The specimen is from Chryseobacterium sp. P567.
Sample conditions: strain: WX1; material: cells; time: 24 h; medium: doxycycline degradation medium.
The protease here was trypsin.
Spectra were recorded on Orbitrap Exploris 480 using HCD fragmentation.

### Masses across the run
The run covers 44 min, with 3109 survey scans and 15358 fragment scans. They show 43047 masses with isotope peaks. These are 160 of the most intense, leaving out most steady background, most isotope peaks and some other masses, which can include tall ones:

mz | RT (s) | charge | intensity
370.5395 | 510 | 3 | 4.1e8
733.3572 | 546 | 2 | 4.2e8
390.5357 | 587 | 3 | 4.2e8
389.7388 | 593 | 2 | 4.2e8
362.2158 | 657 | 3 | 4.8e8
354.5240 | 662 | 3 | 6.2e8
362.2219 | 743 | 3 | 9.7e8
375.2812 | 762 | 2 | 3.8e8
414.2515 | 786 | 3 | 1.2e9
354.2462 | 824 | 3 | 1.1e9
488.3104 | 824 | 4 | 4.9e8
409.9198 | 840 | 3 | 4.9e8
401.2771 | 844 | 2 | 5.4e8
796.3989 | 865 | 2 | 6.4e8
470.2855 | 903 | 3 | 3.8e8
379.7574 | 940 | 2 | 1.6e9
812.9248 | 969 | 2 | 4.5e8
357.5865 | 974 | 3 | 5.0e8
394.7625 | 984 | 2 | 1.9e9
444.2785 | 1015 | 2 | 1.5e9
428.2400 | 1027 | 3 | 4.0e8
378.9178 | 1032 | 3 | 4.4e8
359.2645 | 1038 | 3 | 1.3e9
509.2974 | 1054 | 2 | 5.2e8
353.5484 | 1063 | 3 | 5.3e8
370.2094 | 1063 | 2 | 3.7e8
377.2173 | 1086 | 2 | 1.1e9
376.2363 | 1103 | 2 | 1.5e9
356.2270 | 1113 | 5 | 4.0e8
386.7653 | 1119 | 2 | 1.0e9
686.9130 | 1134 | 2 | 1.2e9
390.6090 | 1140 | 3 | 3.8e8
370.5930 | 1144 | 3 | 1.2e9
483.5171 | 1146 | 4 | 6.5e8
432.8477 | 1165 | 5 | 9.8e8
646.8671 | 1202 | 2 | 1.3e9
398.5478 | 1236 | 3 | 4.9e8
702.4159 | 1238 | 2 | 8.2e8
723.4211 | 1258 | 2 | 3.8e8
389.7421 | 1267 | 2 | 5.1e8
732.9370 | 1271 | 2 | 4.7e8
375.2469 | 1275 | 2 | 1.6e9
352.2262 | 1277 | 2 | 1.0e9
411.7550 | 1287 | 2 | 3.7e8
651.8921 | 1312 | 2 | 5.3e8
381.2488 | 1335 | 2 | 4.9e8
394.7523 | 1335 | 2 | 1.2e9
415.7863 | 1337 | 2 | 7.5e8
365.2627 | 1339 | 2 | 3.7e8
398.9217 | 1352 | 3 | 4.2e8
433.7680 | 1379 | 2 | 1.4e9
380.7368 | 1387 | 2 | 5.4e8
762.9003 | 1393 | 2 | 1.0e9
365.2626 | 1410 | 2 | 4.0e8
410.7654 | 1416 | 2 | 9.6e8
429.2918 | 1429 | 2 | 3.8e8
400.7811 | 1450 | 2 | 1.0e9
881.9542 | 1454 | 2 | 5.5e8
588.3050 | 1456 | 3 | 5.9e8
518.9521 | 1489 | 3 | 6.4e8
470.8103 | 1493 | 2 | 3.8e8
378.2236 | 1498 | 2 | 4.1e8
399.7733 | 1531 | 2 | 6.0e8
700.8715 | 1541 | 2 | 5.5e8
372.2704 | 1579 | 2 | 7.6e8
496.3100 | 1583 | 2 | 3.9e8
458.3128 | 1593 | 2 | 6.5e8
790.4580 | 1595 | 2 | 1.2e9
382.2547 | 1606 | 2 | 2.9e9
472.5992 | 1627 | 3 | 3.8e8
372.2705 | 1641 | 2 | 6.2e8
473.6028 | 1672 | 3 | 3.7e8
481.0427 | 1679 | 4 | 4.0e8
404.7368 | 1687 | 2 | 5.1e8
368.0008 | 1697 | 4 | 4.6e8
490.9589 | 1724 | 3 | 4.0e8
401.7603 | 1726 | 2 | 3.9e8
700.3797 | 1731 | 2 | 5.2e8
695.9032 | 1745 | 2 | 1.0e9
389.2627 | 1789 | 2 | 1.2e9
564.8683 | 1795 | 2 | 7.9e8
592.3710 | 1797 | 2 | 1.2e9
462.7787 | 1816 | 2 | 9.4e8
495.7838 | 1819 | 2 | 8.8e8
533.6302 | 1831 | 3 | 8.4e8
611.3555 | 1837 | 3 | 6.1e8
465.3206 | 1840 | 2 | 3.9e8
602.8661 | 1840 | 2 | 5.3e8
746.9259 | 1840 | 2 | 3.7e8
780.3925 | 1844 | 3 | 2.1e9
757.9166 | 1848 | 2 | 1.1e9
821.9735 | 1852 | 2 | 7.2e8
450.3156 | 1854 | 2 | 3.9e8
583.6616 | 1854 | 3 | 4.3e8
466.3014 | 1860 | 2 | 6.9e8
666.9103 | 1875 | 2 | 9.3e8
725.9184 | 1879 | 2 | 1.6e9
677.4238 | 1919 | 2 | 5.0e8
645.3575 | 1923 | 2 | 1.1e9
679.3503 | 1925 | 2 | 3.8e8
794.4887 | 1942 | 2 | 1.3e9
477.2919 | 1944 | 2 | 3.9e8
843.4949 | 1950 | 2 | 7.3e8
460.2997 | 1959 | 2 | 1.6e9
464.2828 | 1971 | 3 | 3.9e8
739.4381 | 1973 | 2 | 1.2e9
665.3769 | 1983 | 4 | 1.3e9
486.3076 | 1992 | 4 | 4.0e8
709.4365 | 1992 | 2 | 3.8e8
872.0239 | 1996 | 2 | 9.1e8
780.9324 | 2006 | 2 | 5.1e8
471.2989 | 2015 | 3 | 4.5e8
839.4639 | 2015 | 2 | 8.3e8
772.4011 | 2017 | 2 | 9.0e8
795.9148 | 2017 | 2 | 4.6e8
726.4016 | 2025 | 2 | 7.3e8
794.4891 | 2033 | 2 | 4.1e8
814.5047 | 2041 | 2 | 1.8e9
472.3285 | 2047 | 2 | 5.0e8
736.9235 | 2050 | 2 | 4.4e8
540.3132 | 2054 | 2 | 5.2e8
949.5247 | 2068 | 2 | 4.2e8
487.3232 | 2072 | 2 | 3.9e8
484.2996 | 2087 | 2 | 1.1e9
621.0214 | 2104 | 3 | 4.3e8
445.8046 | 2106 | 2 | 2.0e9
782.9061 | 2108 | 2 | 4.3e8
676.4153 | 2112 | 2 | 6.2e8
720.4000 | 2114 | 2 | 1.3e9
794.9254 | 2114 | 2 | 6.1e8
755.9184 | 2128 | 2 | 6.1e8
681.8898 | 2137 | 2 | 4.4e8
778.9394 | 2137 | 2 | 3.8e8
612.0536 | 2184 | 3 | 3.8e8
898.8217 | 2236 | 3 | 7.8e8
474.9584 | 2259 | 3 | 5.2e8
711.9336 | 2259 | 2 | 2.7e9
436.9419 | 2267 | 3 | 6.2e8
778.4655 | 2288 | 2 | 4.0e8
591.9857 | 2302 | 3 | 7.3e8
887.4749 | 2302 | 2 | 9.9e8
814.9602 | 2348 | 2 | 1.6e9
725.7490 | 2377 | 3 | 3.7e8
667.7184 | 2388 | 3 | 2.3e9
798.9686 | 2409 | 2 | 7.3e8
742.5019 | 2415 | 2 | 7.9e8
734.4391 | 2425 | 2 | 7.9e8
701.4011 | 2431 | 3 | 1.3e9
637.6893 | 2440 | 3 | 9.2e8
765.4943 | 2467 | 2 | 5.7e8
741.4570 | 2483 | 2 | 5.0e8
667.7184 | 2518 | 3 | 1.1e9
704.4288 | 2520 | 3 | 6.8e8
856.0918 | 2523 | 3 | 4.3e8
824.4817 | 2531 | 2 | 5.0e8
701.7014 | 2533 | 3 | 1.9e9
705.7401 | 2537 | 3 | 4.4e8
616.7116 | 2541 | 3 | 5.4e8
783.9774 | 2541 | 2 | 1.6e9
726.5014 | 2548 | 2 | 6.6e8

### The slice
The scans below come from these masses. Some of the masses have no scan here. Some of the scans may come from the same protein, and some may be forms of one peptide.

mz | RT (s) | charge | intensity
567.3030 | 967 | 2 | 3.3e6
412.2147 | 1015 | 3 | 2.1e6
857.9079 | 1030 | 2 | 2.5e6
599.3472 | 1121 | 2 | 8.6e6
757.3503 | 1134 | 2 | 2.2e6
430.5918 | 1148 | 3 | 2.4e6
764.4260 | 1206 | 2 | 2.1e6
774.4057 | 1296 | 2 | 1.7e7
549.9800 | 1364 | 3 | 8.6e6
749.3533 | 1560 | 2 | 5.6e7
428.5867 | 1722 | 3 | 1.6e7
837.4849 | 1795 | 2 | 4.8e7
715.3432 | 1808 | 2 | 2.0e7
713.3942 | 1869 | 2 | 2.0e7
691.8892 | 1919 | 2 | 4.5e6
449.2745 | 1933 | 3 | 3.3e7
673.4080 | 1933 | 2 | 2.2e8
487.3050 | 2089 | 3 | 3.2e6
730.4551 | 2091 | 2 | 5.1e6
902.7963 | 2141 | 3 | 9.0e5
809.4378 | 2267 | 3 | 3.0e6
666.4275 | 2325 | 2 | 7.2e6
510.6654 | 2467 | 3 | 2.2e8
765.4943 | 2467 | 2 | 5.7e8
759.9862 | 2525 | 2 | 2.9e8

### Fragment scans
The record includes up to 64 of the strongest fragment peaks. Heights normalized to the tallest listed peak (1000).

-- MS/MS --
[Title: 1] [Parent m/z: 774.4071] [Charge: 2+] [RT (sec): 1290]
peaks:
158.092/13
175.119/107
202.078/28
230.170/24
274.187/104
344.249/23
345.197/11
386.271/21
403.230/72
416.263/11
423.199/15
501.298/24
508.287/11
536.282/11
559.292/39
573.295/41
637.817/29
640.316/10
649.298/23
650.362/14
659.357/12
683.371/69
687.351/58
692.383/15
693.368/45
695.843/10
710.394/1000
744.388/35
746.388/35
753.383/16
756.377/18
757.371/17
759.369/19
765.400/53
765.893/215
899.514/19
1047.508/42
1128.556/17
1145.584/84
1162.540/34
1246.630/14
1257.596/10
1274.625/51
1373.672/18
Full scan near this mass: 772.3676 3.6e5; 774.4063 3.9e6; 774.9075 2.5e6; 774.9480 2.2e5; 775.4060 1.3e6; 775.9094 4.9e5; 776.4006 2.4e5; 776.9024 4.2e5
Hits:
1. (+229.16)-RDGIVEMDEVR (prob. 99%)
Protein: DNA-directed RNA polymerase subunit beta' (rpoC, A0A411DI51, Chryseobacterium indologenes)
Fragment annotation: y(1) (175.119) | y(2) (274.187) | y(3) (403.230) | y(5) (649.298) | y(9) (1047.508) | y(10) (1162.540) | b(1) (386.271) | b(2) (501.298) | b(6) (899.514) | b(8) (1145.584) | b(8)(2+) (573.295) | b(9) (1274.625) | b(9)(2+) (637.817) | b(10)(2+) (687.351) | y(1)-17 (158.092) | b(8)-17 (1128.556) | b(9)-17 (1257.596) | a(9) (1246.630) | prec-18(2+) (765.400) | prec-17(2+) (765.893) | intact tag (230.170)

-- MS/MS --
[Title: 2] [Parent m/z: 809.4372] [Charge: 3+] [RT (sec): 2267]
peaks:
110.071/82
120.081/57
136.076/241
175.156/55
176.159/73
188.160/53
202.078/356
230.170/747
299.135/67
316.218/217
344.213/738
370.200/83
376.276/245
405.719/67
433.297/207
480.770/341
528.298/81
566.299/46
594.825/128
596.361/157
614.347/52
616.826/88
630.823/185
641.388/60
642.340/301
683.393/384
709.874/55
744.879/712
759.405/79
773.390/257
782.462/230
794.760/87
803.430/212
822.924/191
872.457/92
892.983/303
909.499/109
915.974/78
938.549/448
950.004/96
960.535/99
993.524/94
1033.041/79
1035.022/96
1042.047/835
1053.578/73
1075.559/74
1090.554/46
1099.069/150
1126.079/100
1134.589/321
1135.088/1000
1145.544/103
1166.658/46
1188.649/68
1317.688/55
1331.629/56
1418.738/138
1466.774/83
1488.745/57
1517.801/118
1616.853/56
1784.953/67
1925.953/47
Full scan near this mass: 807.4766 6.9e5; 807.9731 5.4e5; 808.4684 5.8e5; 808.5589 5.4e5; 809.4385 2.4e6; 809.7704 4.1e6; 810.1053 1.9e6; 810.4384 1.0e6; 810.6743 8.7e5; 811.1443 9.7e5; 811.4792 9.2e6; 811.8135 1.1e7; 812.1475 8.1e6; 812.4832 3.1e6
Hits:
1. (+229.16)-NPSNPAVVTEIDGVVSYGK(+229.16) with a sodium ion in place of a proton (+21.982 Da) (unlocalised) (prob. 90%)
Protein: DNA-directed RNA polymerase subunit beta' (rpoC, A0A411DI51, Chryseobacterium indologenes)
Fragment annotation: y(1) (376.276) | y(2) (433.297) | y(3) (596.361) | y(4) (683.393) | y(5) (782.462) | y(7) (938.549) | y(8) (1075.559) | y(9) (1188.649) | y(9)(2+) (594.825) | y(10) (1317.688) | y(11) (1418.738) | y(11)(2+) (709.874) | y(12) (1517.801) | y(12)(2+) (759.405) | y(15) (1784.953) | y(15)(2+) (892.983) | y(16)(2+) (950.004) | y(17)(2+) (993.524) | y(18)(2+) (1042.047) | b(1) (344.213) | b(3) (528.298) | b(4) (642.340) | b(7) (909.499) | b(12) (1488.745) | y(18)-18(2+) (1033.041) | a(1) (316.218) | a(4) (614.347) | prec-18(3+) (803.430) | int PSN (299.135) | immonium Y (136.076) | intact tag (230.170)

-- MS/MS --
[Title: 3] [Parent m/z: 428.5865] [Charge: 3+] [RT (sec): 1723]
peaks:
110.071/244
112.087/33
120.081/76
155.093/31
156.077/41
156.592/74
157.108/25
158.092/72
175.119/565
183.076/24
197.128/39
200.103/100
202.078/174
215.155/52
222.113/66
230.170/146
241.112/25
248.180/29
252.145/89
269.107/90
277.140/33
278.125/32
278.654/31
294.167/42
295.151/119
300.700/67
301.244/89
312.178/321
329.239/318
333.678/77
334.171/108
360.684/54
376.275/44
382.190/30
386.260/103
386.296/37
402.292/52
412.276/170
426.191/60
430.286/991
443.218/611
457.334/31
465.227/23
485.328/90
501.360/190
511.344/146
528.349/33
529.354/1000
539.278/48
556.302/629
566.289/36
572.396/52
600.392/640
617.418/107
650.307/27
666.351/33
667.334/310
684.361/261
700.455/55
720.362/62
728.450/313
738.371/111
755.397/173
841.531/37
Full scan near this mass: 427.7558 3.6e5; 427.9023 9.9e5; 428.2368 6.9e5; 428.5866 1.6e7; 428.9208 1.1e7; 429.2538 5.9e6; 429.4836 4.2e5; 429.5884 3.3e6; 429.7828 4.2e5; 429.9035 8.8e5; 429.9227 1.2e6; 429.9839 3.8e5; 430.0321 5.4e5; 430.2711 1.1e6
Hits:
1. (+229.16)-VTVAQLMHR (prob. 99%)
Protein: Tyrosine--tRNA ligase (EG352_10705, A0AAD0YSR1, Chryseobacterium indologenes)
Fragment annotation: y(1) (175.119) | y(2) (312.178) | y(2)(2+) (156.592) | y(3) (443.218) | y(3)(2+) (222.113) | y(4) (556.302) | y(4)(2+) (278.654) | y(5) (684.361) | y(6) (755.397) | b(1) (329.239) | b(2) (430.286) | b(3) (529.354) | b(4) (600.392) | b(5) (728.450) | b(6) (841.531) | y(1)-18 (157.108) | y(1)-17 (158.092) | y(2)-18 (294.167) | y(2)-17 (295.151) | y(3)-17 (426.191) | y(4)-17 (539.278) | y(5)-17 (667.334) | y(5)-17(2+) (334.171) | y(6)-17 (738.371) | b(2)-18 (412.276) | b(3)-18 (511.344) | a(1) (301.244) | a(2) (402.292) | a(3) (501.360) | a(4) (572.396) | a(5) (700.455) | int AQ (200.103) | int MH-28 (241.112) | int MH (269.107) | int LMH (382.190) | immonium H (110.071) | immonium R-17 (112.087) | intact tag (230.170)

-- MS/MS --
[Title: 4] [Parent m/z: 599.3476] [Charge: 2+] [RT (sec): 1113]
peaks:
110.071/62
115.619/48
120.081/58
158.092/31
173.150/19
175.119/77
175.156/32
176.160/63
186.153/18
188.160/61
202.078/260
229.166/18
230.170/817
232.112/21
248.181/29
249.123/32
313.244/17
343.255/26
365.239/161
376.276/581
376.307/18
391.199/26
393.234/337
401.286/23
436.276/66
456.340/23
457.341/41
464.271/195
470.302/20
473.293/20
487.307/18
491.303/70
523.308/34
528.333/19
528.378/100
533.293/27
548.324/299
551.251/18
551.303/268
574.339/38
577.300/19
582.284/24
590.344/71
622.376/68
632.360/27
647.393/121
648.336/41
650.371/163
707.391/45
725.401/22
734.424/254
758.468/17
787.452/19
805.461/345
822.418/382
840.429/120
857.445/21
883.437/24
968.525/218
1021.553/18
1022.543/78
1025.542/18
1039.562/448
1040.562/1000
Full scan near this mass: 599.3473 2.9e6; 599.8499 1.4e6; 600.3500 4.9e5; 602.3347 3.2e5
Hits:
1. (+229.16)-YASVGDK(+229.16) (prob. 99%)
Protein: Large ribosomal subunit protein uL14 (rplN, A0A1Z3W7C2, Chryseobacterium indologenes)
Fragment annotation: y(1) (376.276) | y(2) (491.303) | y(3) (548.324) | y(4) (647.393) | y(5) (734.424) | y(6) (805.461) | b(1) (393.234) | b(2) (464.271) | b(3) (551.303) | b(4) (650.371) | b(5) (707.391) | b(6) (822.418) | y(2)-18 (473.293) | y(6)-18 (787.452) | b(3)-18 (533.293) | b(4)-18 (632.360) | a(1) (365.239) | a(2) (436.276) | a(3) (523.308) | a(4) (622.376) | prec-18(2+) (590.344) | intact tag (230.170)

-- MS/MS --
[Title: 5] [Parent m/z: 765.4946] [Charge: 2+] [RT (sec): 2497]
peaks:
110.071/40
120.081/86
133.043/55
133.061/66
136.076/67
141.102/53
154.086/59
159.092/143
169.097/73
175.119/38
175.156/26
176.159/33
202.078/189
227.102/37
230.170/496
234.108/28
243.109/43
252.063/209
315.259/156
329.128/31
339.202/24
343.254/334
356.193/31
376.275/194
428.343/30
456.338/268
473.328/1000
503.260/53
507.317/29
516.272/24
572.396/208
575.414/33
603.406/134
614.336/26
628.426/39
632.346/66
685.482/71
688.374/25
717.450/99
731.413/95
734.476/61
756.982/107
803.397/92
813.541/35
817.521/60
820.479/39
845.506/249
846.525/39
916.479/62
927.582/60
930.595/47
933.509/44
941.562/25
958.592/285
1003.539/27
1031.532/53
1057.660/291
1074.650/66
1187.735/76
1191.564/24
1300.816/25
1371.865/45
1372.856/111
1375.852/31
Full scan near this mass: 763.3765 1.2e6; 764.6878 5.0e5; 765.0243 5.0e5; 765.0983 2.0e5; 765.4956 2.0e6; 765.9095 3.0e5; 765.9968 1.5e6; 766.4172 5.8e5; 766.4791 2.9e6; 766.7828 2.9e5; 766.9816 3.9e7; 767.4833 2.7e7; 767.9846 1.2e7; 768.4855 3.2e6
Hits:
1. (+229.16)-ILFNQIVPK(+229.16) (prob. 99%)
Protein: DNA-directed RNA polymerase subunit beta' (rpoC, A0A411DI51, Chryseobacterium indologenes)
Fragment annotation: y(1) (376.275) | y(2) (473.328) | y(3) (572.396) | y(4) (685.482) | y(5) (813.541) | y(6) (927.582) | y(7) (1074.650) | y(8) (1187.735) | b(1) (343.254) | b(2) (456.338) | b(3) (603.406) | b(4) (717.450) | b(5) (845.506) | b(6) (958.592) | b(7) (1057.660) | b(6)-17 (941.562) | a(1) (315.259) | a(2) (428.343) | a(3) (575.414) | a(6) (930.595) | prec-17(2+) (756.982) | int NQ (243.109) | int NQI (356.193) | int LFNQ (503.260) | immonium F (120.081) | intact tag (230.170)

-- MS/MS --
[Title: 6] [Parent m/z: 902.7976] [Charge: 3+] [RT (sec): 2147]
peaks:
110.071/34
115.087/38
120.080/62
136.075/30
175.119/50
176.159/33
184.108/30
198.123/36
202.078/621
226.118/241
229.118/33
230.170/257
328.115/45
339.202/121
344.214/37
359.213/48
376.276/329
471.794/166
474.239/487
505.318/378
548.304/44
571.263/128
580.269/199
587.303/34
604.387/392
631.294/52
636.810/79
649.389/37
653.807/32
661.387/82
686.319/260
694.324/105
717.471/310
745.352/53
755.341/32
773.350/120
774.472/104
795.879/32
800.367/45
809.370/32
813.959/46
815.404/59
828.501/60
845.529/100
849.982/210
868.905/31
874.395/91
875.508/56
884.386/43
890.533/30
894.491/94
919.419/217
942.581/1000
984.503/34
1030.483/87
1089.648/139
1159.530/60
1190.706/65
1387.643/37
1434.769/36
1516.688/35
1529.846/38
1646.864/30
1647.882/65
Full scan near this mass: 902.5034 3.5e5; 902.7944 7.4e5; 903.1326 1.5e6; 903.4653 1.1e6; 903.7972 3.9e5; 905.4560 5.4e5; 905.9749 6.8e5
Hits:
1. EDPDSEK(+229.16)ELDETFPQLVEK(+229.16) (prob. 99%)
Protein: Peptide chain release factor 2 (prfB, A0A5R9PND7, Chryseobacterium indologenes)
Fragment annotation: y(1) (376.276) | y(2) (505.318) | y(3) (604.387) | y(4) (717.471) | y(5) (845.529) | y(6) (942.581) | y(6)(2+) (471.794) | y(7) (1089.648) | y(8) (1190.706) | y(10) (1434.769) | b(7) (1030.483) | b(8) (1159.530) | b(8)(2+) (580.269) | b(9)(2+) (636.810) | b(10) (1387.643) | b(10)(2+) (694.324) | b(11) (1516.688) | b(12)(2+) (809.370) | y(5)-17 (828.501) | y(11)-18 (1529.846) | b(8)-18(2+) (571.263) | b(12)-18(2+) (800.367) | b(13)-17(2+) (874.395) | int PQ-28 (198.123) | int PQ (226.118) | int LD (229.118) | int DPD (328.115) | int PQL (339.202) | immonium F (120.080) | intact tag (230.170)

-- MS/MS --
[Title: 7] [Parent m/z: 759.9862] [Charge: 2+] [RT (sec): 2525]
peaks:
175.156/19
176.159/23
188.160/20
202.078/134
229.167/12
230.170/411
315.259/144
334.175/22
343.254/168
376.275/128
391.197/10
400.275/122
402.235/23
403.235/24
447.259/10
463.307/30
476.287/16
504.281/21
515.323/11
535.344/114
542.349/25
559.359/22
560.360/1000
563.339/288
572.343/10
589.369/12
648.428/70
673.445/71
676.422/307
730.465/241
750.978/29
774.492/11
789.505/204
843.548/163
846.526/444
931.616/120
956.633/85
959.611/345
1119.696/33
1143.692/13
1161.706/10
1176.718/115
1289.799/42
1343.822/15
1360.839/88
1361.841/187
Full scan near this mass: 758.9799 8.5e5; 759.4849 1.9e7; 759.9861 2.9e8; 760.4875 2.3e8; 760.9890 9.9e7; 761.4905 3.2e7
Hits:
1. (+229.16)-IGYLLGIPSK(+229.16) (prob. 99%)
Protein: DNA-directed RNA polymerase subunit beta' (rpoC, A0A411DI51, Chryseobacterium indologenes)
Fragment annotation: y(1) (376.275) | y(2) (463.307) | y(3) (560.360) | y(4) (673.445) | y(5) (730.465) | y(6) (843.548) | y(7) (956.633) | y(8) (1119.696) | y(9) (1176.718) | b(1) (343.254) | b(2) (400.275) | b(3) (563.339) | b(4) (676.422) | b(5) (789.505) | b(6) (846.526) | b(7) (959.611) | b(9) (1143.692) | y(3)-18 (542.349) | a(1) (315.259) | a(3) (535.344) | a(4) (648.428) | a(7) (931.616) | prec-18(2+) (750.978) | int GYL (334.175) | int GYLL (447.259) | intact tag (230.170)

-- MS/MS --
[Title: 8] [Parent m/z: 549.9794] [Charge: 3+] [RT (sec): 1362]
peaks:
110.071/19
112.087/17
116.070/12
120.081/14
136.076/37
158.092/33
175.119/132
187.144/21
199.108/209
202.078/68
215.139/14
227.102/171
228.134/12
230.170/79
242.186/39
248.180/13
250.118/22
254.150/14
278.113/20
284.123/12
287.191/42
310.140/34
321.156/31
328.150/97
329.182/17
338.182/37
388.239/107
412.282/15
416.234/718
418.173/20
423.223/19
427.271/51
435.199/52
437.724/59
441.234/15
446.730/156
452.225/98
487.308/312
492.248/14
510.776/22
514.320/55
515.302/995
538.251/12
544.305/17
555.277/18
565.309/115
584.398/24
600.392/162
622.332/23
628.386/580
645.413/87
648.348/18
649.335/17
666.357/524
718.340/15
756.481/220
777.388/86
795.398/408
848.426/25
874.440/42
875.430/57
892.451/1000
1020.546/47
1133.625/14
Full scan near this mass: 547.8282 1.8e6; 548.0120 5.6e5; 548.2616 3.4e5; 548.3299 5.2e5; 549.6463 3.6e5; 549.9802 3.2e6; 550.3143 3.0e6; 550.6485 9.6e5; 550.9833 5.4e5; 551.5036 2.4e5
Hits:
1. GEVLK(+229.16)PETINYR (prob. 99%)
Protein: DNA-directed RNA polymerase subunit beta' (rpoC, A0A411DI51, Chryseobacterium indologenes)
Fragment annotation: y(1) (175.119) | y(2) (338.182) | y(3) (452.225) | y(4) (565.309) | y(5) (666.357) | y(6) (795.398) | y(7) (892.451) | y(7)(2+) (446.730) | b(5) (756.481) | b(6)(2+) (427.271) | y(1)-17 (158.092) | y(2)-17 (321.156) | y(3)-17 (435.199) | y(5)-18 (648.348) | y(5)-17 (649.335) | y(6)-18 (777.388) | y(7)-18 (874.440) | y(7)-17 (875.430) | y(7)-18(2+) (437.724) | prec-17(3+) (544.305) | int TI-28 (187.144) | int PE-28 (199.108) | int TI (215.139) | int PE (227.102) | int IN (228.134) | int NY-28 (250.118) | int NY (278.113) | int PET-18 (310.140) | int PET (328.150) | int TIN (329.182) | int PETI (441.234) | int TINY (492.248) | int PETIN (555.277) | int PETINY (718.340) | immonium R-17 (112.087) | immonium Y (136.076) | intact tag (230.170)

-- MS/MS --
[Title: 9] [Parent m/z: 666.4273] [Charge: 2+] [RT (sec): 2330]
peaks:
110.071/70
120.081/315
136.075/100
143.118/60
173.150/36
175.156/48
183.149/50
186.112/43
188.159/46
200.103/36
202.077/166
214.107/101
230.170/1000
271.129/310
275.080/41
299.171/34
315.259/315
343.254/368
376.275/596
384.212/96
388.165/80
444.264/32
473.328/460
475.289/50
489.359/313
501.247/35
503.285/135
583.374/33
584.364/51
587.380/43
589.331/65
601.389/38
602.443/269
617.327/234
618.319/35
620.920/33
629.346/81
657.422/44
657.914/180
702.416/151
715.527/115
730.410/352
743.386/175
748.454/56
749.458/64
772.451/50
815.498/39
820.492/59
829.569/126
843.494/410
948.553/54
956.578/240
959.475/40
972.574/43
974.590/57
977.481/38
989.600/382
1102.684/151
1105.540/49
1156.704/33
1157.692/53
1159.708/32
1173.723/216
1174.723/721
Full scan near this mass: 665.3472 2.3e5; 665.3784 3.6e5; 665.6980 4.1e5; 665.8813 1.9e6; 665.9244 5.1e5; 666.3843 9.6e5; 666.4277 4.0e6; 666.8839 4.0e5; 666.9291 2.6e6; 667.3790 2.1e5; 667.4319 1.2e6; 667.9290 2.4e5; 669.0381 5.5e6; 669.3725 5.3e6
Hits:
1. (+229.16)-IC(+57.02)NLLLK(+229.16) (prob. 99%)
Protein: Uncharacterized protein (EG352_19380, A0AAD0YZH6, Chryseobacterium indologenes)
Fragment annotation: y(1) (376.275) | y(2) (489.359) | y(3) (602.443) | y(4) (715.527) | y(5) (829.569) | y(6) (989.600) | b(1) (343.254) | b(2) (503.285) | b(3) (617.327) | b(4) (730.410) | b(5) (843.494) | b(6) (956.578) | y(6)-17 (972.574) | a(1) (315.259) | a(2) (475.289) | a(3) (589.331) | a(4) (702.416) | a(5) (815.498) | prec-18(2+) (657.422) | prec-17(2+) (657.914) | int C(+57.02)N (275.080) | int C(+57.02)NL (388.165) | int C(+57.02)NLL (501.247) | intact tag (230.170)

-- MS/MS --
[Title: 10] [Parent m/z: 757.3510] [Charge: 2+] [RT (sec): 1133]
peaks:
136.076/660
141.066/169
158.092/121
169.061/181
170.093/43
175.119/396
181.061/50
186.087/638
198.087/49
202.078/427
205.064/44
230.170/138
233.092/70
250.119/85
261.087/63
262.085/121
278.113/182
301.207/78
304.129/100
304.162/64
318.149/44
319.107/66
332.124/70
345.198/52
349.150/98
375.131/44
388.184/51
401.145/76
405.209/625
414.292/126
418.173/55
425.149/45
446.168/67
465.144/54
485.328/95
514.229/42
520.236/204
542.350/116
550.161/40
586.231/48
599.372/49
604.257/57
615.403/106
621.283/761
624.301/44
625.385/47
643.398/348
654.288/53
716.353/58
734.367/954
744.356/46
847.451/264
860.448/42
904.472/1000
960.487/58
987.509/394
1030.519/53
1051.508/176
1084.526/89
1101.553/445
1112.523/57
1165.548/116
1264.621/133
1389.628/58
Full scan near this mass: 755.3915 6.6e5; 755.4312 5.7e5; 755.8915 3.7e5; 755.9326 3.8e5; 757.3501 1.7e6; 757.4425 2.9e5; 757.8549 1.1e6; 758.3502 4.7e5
Hits:
1. ANYNM(+15.99)GLITDTER (prob. 99%)
Protein: DNA-directed RNA polymerase subunit beta' (rpoC, A0A411DI51, Chryseobacterium indologenes)
Fragment annotation: y(1) (175.119) | y(2) (304.162) | y(3) (405.209) | y(4) (520.236) | y(5) (621.283) | y(6) (734.367) | y(7) (847.451) | y(8) (904.472) | y(9) (1051.508) | y(10) (1165.548) | b(2) (186.087) | b(3) (349.150) | y(3)-17 (388.184) | y(5)-17 (604.257) | y(6)-18 (716.353) | y(9)-64 (987.509) | y(10)-64 (1101.553) | y(11)-64 (1264.621) | b(2)-17 (169.061) | b(3)-17 (332.124) | b(4)-17 (446.168) | a(2) (158.092) | int M(+15.99)G (205.064) | int NY-28 (250.119) | int NM(+15.99) (262.085) | int NY (278.113) | int M(+15.99)GL (318.149) | int NM(+15.99)G (319.107) | int YNM(+15.99) (425.149) | immonium Y (136.076)

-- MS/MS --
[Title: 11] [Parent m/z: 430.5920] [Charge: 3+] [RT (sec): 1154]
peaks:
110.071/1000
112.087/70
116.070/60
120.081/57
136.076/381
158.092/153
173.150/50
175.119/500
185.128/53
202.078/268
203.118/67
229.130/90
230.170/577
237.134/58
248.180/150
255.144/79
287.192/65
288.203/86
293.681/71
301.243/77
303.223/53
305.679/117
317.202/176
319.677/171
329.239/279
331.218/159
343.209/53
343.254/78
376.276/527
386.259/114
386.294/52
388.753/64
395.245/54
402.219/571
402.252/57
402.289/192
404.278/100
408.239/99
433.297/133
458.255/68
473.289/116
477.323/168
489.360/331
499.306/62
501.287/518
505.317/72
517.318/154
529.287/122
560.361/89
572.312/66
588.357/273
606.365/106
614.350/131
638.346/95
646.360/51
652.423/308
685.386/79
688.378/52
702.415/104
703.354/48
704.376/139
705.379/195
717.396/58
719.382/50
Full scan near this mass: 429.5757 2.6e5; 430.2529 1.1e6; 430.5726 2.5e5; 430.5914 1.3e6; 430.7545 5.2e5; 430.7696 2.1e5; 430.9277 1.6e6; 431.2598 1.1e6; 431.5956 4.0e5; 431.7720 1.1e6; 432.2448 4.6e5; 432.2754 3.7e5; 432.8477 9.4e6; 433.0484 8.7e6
Hits:
1. (+229.16)-GDVHYIK(+229.16) (prob. 98%)
Protein: Gamma carbonic anhydrase family protein (EU348_05980, A0A411DK69, Chryseobacterium indologenes)
Fragment annotation: y(1) (376.276) | y(2) (489.360) | y(3) (652.423) | y(4)(2+) (395.245) | b(1) (287.192) | b(2) (402.219) | b(3) (501.287) | b(4) (638.346) | b(4)(2+) (319.677) | a(3) (473.289) | immonium H (110.071) | immonium Y (136.076) | intact tag (230.170)

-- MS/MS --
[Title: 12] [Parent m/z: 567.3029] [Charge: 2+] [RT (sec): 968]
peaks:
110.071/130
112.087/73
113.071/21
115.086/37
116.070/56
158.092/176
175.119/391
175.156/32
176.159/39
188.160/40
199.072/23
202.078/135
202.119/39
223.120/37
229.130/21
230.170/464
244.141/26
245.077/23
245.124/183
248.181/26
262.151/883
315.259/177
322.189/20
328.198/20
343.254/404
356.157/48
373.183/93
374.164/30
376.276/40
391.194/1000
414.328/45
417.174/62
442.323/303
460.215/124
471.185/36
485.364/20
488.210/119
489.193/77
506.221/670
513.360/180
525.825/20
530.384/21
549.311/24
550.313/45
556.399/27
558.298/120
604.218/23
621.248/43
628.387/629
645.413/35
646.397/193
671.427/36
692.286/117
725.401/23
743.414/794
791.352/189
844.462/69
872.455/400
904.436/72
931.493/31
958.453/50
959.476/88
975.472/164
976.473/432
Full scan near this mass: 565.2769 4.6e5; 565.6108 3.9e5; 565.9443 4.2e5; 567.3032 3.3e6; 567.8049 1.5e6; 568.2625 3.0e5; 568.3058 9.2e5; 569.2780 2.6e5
Hits:
1. (+229.16)-LVADN(+0.98)ESR (prob. 99%)
Protein: DNA-directed RNA polymerase subunit beta' (rpoC, A0A411DI51, Chryseobacterium indologenes)
Fragment annotation: y(1) (175.119) | y(2) (262.151) | y(3) (391.194) | y(4) (506.221) | y(5) (621.248) | y(6) (692.286) | y(7) (791.352) | b(1) (343.254) | b(2) (442.323) | b(3) (513.360) | b(4) (628.387) | b(5) (743.414) | b(6) (872.455) | y(1)-17 (158.092) | y(2)-18 (244.141) | y(2)-17 (245.124) | y(3)-18 (373.183) | y(3)-17 (374.164) | y(4)-18 (488.210) | y(4)-17 (489.193) | y(5)-17 (604.218) | b(5)-18 (725.401) | a(1) (315.259) | a(2) (414.328) | a(3) (485.364) | a(6) (844.462) | prec-18(2+) (558.298) | int N(+0.98)E (245.077) | immonium R-17 (112.087) | intact tag (230.170)

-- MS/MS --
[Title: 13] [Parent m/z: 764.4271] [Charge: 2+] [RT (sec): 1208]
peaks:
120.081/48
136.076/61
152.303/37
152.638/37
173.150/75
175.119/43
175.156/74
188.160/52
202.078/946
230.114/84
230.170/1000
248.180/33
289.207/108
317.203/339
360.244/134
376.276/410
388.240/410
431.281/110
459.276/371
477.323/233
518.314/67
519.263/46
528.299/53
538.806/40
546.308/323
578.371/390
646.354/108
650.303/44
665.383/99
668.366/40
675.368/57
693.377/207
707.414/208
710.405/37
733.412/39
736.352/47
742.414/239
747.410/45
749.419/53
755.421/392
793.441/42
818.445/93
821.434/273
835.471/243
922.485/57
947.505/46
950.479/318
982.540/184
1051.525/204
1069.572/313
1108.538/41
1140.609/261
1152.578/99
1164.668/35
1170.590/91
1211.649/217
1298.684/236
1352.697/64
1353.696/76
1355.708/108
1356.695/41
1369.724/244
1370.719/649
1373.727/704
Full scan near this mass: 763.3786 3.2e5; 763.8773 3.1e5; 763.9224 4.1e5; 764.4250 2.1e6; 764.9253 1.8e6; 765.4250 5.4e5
Hits:
1. (+229.16)-SAASFQETTK(+229.16) (prob. 99%)
Protein: DNA-directed RNA polymerase subunit beta' (rpoC, A0A411DI51, Chryseobacterium indologenes)
Fragment annotation: y(1) (376.276) | y(2) (477.323) | y(3) (578.371) | y(4) (707.414) | y(5) (835.471) | y(6) (982.540) | y(7) (1069.572) | y(8) (1140.609) | y(9) (1211.649) | b(1) (317.203) | b(2) (388.240) | b(3) (459.276) | b(4) (546.308) | b(5) (693.377) | b(6) (821.434) | b(7) (950.479) | b(8) (1051.525) | b(9) (1152.578) | y(5)-17 (818.445) | b(4)-18 (528.299) | b(5)-18 (675.368) | a(1) (289.207) | a(2) (360.244) | a(3) (431.281) | a(4) (518.314) | a(5) (665.383) | a(6) (793.441) | a(7) (922.485) | prec-18(2+) (755.421) | int AAS (230.114) | immonium F (120.081) | intact tag (230.170)

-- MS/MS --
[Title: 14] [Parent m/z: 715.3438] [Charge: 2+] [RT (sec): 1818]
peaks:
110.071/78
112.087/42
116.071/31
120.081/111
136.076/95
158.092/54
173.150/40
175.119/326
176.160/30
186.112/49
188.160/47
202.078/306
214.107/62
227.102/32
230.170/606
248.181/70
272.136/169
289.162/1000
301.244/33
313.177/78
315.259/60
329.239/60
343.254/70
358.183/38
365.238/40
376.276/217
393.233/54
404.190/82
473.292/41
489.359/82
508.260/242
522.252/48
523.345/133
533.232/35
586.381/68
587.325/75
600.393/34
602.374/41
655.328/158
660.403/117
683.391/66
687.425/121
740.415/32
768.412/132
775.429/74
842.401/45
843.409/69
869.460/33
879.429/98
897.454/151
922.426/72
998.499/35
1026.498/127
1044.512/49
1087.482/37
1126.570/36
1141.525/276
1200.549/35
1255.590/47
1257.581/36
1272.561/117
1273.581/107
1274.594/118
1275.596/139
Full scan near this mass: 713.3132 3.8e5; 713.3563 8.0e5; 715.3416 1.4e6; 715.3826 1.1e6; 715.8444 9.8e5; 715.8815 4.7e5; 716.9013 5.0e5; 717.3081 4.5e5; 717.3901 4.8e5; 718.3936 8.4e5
Hits:
1. (+229.16)-YDFLEEN(+0.98)NR (prob. 99%)
Protein: DNA-directed RNA polymerase subunit beta' (rpoC, A0A411DI51, Chryseobacterium indologenes)
Fragment annotation: y(1) (175.119) | y(2) (289.162) | y(3) (404.190) | y(4) (533.232) | y(7) (922.426) | b(1) (393.233) | b(2) (508.260) | b(3) (655.328) | b(4) (768.412) | b(5) (897.454) | b(6) (1026.498) | b(7) (1141.525) | y(1)-17 (158.092) | y(2)-17 (272.136) | a(1) (365.238) | a(4) (740.415) | a(5) (869.460) | a(6) (998.499) | immonium R-17 (112.087) | immonium F (120.081) | immonium Y (136.076) | intact tag (230.170)

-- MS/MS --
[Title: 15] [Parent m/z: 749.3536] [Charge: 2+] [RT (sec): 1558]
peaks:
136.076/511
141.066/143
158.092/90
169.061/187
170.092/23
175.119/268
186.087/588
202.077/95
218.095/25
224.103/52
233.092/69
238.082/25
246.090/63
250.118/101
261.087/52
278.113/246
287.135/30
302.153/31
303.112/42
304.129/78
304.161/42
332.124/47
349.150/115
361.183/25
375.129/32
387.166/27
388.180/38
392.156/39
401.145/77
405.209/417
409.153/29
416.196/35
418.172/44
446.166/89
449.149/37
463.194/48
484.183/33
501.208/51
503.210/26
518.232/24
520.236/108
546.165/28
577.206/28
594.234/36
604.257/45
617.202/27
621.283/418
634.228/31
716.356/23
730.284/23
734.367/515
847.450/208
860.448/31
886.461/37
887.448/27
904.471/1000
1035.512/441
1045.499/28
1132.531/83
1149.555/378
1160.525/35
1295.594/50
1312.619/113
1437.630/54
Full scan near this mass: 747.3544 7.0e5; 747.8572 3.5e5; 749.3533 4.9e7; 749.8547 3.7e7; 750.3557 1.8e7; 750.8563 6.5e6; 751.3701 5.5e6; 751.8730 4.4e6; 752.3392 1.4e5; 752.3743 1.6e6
Against scan 10, this peptide measures about 15.99 Da lighter. Recurring here: scan 10's y(1), y(2), y(3), y(4), y(5), y(6), y(7) and y(8). Moved by the same mass: that scan's y(9) to 1035.512, y(10) to 1149.555.
Hits:
1. ANYNMGLITDTER (prob. 99%)
Protein: DNA-directed RNA polymerase subunit beta' (rpoC, A0A411DI51, Chryseobacterium indologenes)
Fragment annotation: y(1) (175.119) | y(2) (304.161) | y(3) (405.209) | y(4) (520.236) | y(5) (621.283) | y(6) (734.367) | y(7) (847.450) | y(8) (904.471) | y(9) (1035.512) | y(10) (1149.555) | y(11) (1312.619) | b(2) (186.087) | b(3) (349.150) | b(4) (463.194) | b(5) (594.234) | y(2)-17 (287.135) | y(3)-17 (388.180) | y(4)-17 (503.210) | y(5)-17 (604.257) | y(6)-18 (716.356) | y(8)-18 (886.461) | y(8)-17 (887.448) | y(10)-17 (1132.531) | y(11)-17 (1295.594) | b(2)-17 (169.061) | b(3)-17 (332.124) | b(4)-17 (446.166) | b(5)-17 (577.206) | b(6)-17 (634.228) | a(2) (158.092) | int NM-28 (218.095) | int NM (246.090) | int NY-28 (250.118) | int NY (278.113) | int MGL (302.153) | int NMG (303.112) | int NYN (392.156) | int YNM (409.153) | int NMGL (416.196) | immonium Y (136.076)

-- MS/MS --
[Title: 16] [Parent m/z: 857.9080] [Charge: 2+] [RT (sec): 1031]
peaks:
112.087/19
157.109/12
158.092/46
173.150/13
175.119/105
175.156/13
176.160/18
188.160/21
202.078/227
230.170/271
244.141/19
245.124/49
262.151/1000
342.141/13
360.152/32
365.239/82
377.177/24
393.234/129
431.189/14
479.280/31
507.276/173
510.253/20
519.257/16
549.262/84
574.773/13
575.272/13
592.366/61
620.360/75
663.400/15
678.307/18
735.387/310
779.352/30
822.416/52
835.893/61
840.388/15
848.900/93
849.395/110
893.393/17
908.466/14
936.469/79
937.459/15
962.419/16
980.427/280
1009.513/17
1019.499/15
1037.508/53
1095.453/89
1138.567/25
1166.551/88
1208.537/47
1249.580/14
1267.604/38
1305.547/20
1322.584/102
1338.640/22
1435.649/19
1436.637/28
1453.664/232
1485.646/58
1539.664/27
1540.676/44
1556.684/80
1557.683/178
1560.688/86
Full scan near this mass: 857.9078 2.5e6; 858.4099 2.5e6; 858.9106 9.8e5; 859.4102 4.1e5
Hits:
1. (+229.16)-YNIDSNTETADSR (prob. 99%)
Protein: histidine kinase (EU348_11835, A0A411DN82, Chryseobacterium indologenes)
Fragment annotation: y(1) (175.119) | y(2) (262.151) | y(3) (377.177) | y(5) (549.262) | y(6) (678.307) | y(7) (779.352) | y(8) (893.393) | y(9) (980.427) | y(10) (1095.453) | y(11) (1208.537) | y(12) (1322.584) | b(1) (393.234) | b(2) (507.276) | b(3) (620.360) | b(4) (735.387) | b(5) (822.416) | b(6) (936.469) | b(7) (1037.508) | b(8) (1166.551) | b(9) (1267.604) | b(10) (1338.640) | b(11) (1453.664) | y(1)-18 (157.109) | y(1)-17 (158.092) | y(2)-18 (244.141) | y(2)-17 (245.124) | y(3)-17 (360.152) | y(4)-17 (431.189) | y(9)-18 (962.419) | y(12)-17 (1305.547) | b(7)-18 (1019.499) | b(9)-18 (1249.580) | b(11)-18 (1435.649) | b(11)-17 (1436.637) | a(1) (365.239) | a(2) (479.280) | a(3) (592.366) | a(6) (908.466) | a(7) (1009.513) | prec-18(2+) (848.900) | prec-17(2+) (849.395) | immonium R-17 (112.087) | intact tag (230.170)

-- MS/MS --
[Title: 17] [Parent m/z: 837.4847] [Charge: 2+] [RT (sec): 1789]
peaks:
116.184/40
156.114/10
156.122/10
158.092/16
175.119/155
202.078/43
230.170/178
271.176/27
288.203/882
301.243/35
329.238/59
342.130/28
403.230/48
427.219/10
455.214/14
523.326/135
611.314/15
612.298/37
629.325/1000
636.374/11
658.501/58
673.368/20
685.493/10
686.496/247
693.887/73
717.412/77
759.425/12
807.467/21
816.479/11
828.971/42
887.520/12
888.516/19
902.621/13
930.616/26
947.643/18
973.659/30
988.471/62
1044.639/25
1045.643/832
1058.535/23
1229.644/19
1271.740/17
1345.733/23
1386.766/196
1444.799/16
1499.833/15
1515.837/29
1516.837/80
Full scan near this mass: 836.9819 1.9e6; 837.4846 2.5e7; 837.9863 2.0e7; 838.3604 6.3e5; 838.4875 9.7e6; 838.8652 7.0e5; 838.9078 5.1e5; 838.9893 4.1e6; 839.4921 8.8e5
Hits:
1. (+229.16)-VK(+229.16)PFDPEDIR (prob. 99%)
Protein: Uncharacterized protein (AOB46_09870, A0A0N0ZVT9, Chryseobacterium indologenes)
Fragment annotation: y(1) (175.119) | y(2) (288.203) | y(3) (403.230) | y(5) (629.325) | y(8) (988.471) | y(9) (1345.733) | y(9)(2+) (673.368) | b(1) (329.238) | b(2) (686.496) | b(4) (930.616) | b(5) (1045.643) | b(5)(2+) (523.326) | b(7) (1271.740) | b(7)(2+) (636.374) | b(8) (1386.766) | b(8)(2+) (693.887) | y(1)-17 (158.092) | y(2)-17 (271.176) | y(5)-18 (611.314) | y(5)-17 (612.298) | a(1) (301.243) | a(2) (658.501) | a(4) (902.621) | prec-17(2+) (828.971) | int DPE (342.130) | int PEDI (455.214) | int K(+229.16)PFD (717.412) | intact tag (230.170)

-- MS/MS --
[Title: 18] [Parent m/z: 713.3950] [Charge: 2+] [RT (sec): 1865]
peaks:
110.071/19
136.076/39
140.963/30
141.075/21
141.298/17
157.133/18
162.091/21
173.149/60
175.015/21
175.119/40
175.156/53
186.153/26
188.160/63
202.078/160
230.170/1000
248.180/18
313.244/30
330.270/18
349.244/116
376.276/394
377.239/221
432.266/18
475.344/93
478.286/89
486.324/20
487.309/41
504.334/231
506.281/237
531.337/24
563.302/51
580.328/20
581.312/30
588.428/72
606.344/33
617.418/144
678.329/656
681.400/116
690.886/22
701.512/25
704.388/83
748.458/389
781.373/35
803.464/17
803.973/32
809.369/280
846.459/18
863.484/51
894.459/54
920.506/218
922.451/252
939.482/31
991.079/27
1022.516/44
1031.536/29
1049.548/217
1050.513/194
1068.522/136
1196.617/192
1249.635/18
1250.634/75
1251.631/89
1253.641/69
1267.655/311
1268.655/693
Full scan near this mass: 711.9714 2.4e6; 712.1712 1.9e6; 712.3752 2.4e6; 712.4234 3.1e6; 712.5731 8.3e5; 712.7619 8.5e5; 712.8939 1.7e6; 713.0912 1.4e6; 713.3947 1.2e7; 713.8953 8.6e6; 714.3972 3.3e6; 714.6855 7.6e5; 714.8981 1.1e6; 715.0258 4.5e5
Hits:
1. (+229.16)-FEGDMLQK(+229.16) (prob. 99%)
Protein: ABC transporter permease (EU348_02925, A0A411DIF8, Chryseobacterium indologenes)
Fragment annotation: y(1) (376.276) | y(2) (504.334) | y(3) (617.418) | y(4) (748.458) | y(5) (863.484) | y(6) (920.506) | y(7) (1049.548) | b(1) (377.239) | b(2) (506.281) | b(3) (563.302) | b(4) (678.329) | b(5) (809.369) | b(6) (922.451) | b(7) (1050.513) | y(2)-18 (486.324) | y(2)-17 (487.309) | y(5)-17 (846.459) | y(7)-18 (1031.536) | a(1) (349.244) | a(2) (478.286) | a(5) (781.373) | a(6) (894.459) | a(7) (1022.516) | prec-18(2+) (704.388) | intact tag (230.170)

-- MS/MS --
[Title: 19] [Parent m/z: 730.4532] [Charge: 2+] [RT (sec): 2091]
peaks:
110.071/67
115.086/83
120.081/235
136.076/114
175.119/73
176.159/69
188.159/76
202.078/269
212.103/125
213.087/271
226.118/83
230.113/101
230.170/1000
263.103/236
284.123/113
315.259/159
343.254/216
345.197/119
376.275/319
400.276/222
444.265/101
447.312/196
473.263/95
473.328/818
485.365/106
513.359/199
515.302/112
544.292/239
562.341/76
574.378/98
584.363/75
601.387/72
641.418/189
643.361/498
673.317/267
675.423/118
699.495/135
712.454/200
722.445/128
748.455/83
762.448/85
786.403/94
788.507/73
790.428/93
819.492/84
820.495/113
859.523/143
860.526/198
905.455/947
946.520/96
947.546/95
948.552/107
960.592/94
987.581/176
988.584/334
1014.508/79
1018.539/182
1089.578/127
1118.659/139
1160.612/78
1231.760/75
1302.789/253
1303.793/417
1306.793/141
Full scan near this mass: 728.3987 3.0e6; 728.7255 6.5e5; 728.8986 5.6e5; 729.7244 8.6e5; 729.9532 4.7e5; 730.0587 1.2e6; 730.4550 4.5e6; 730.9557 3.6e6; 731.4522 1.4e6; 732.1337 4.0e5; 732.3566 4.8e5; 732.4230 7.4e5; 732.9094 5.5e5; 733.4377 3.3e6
Hits:
1. (+229.16)-LGIQAFQPK(+229.16) (prob. 99%)
Protein: DNA-directed RNA polymerase subunit beta' (rpoC, A0A411DI51, Chryseobacterium indologenes)
Fragment annotation: y(1) (376.275) | y(2) (473.328) | y(3) (601.387) | y(4) (748.455) | y(5) (819.492) | y(6) (947.546) | b(1) (343.254) | b(2) (400.276) | b(3) (513.359) | b(4) (641.418) | b(5) (712.454) | b(6) (859.523) | b(7) (987.581) | y(3)-17 (584.363) | a(1) (315.259) | a(3) (485.365) | immonium F (120.081) | intact tag (230.170) | y(6) M+1 (948.552)

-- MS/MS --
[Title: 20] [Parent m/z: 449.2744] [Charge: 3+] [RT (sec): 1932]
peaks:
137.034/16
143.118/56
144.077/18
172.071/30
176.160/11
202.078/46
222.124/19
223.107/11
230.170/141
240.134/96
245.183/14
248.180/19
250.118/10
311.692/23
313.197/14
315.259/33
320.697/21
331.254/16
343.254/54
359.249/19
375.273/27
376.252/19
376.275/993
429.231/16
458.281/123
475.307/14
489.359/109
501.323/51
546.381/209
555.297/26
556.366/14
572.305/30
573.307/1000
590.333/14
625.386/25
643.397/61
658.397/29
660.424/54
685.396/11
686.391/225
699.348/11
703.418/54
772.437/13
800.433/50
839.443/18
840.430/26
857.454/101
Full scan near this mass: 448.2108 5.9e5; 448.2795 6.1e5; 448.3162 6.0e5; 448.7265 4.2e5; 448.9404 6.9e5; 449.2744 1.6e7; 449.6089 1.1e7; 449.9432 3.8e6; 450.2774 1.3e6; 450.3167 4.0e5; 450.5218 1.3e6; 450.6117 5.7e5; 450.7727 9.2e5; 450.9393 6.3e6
Hits:
1. (+229.16)-IDDLNGLK(+229.16) (prob. 99%)
Protein: DNA-directed RNA polymerase subunit beta' (rpoC, A0A411DI51, Chryseobacterium indologenes)
Fragment annotation: y(1) (376.275) | y(2) (489.359) | y(2)(2+) (245.183) | y(3) (546.381) | y(4) (660.424) | b(1) (343.254) | b(2) (458.281) | b(3) (573.307) | b(4) (686.391) | b(5) (800.433) | b(6) (857.454) | y(1)-17 (359.249) | y(4)-17 (643.397) | b(3)-18 (555.297) | b(6)-18 (839.443) | b(6)-17 (840.430) | a(1) (315.259) | a(4) (658.397) | a(5) (772.437) | int NG-28 (144.077) | int NG (172.071) | intact tag (230.170)

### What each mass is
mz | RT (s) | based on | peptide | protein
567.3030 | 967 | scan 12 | (+229.16)-LVADN(+0.98)ESR | rpoC
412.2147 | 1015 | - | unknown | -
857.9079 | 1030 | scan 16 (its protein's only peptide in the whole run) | (+229.16)-YNIDSNTETADSR | histidine kinase (A0A411DN82) (rests on one peptide)
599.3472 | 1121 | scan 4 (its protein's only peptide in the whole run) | (+229.16)-YASVGDK(+229.16) | rplN (rests on one peptide)
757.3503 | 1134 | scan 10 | ANYNM(+15.99)GLITDTER | rpoC
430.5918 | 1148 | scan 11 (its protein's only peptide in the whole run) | (+229.16)-GDVHYIK(+229.16) | Gamma carbonic anhydrase family protein (A0A411DK69) (rests on one peptide)
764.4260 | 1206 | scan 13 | (+229.16)-SAASFQETTK(+229.16) | rpoC
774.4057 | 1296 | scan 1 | (+229.16)-RDGIVEMDEVR | rpoC
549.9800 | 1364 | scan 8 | GEVLK(+229.16)PETINYR | rpoC
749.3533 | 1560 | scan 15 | ANYNMGLITDTER | rpoC
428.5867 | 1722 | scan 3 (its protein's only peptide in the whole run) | (+229.16)-VTVAQLMHR | Tyrosine--tRNA ligase (A0AAD0YSR1) (rests on one peptide)
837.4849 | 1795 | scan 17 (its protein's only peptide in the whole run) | (+229.16)-VK(+229.16)PFDPEDIR | Uncharacterized protein (A0A0N0ZVT9) (rests on one peptide)
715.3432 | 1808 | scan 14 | (+229.16)-YDFLEEN(+0.98)NR | rpoC
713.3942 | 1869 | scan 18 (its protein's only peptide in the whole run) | (+229.16)-FEGDMLQK(+229.16) | ABC transporter permease (A0A411DIF8) (rests on one peptide)
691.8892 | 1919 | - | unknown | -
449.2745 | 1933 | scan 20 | (+229.16)-IDDLNGLK(+229.16) | rpoC
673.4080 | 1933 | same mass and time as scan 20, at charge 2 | (+229.16)-IDDLNGLK(+229.16) | rpoC
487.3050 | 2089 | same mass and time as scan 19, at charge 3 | (+229.16)-LGIQAFQPK(+229.16) | rpoC
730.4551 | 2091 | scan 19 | (+229.16)-LGIQAFQPK(+229.16) | rpoC
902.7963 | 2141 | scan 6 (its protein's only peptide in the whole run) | EDPDSEK(+229.16)ELDETFPQLVEK(+229.16) | prfB (rests on one peptide)
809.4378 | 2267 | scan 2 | (+229.16)-NPSNPAVVTEIDGVVSYGK(+229.16) with a sodium ion in place of a proton (+21.982 Da); the site is not settled | rpoC
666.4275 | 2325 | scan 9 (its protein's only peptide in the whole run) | (+229.16)-IC(+57.02)NLLLK(+229.16) | Uncharacterized protein (A0AAD0YZH6) (rests on one peptide)
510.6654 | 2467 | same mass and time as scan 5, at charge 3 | (+229.16)-ILFNQIVPK(+229.16) | rpoC
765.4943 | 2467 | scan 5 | (+229.16)-ILFNQIVPK(+229.16) | rpoC
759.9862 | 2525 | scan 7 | (+229.16)-IGYLLGIPSK(+229.16) | rpoC

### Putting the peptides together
- Scans 1, 2, 5, 7, 8, 10, 12, 13, 14, 15, 19 and 20: 11 peptides of DNA-directed RNA polymerase subunit beta' (rpoC, A0A411DI51, Chryseobacterium indologenes). These scans cover residues 29-40, 117-126, 446-454, 591-599, 678-690, 961-971, 995-1002, 1149-1167, 1282-1290, 1361-1370 and 1381-1388 of its 1421 residues.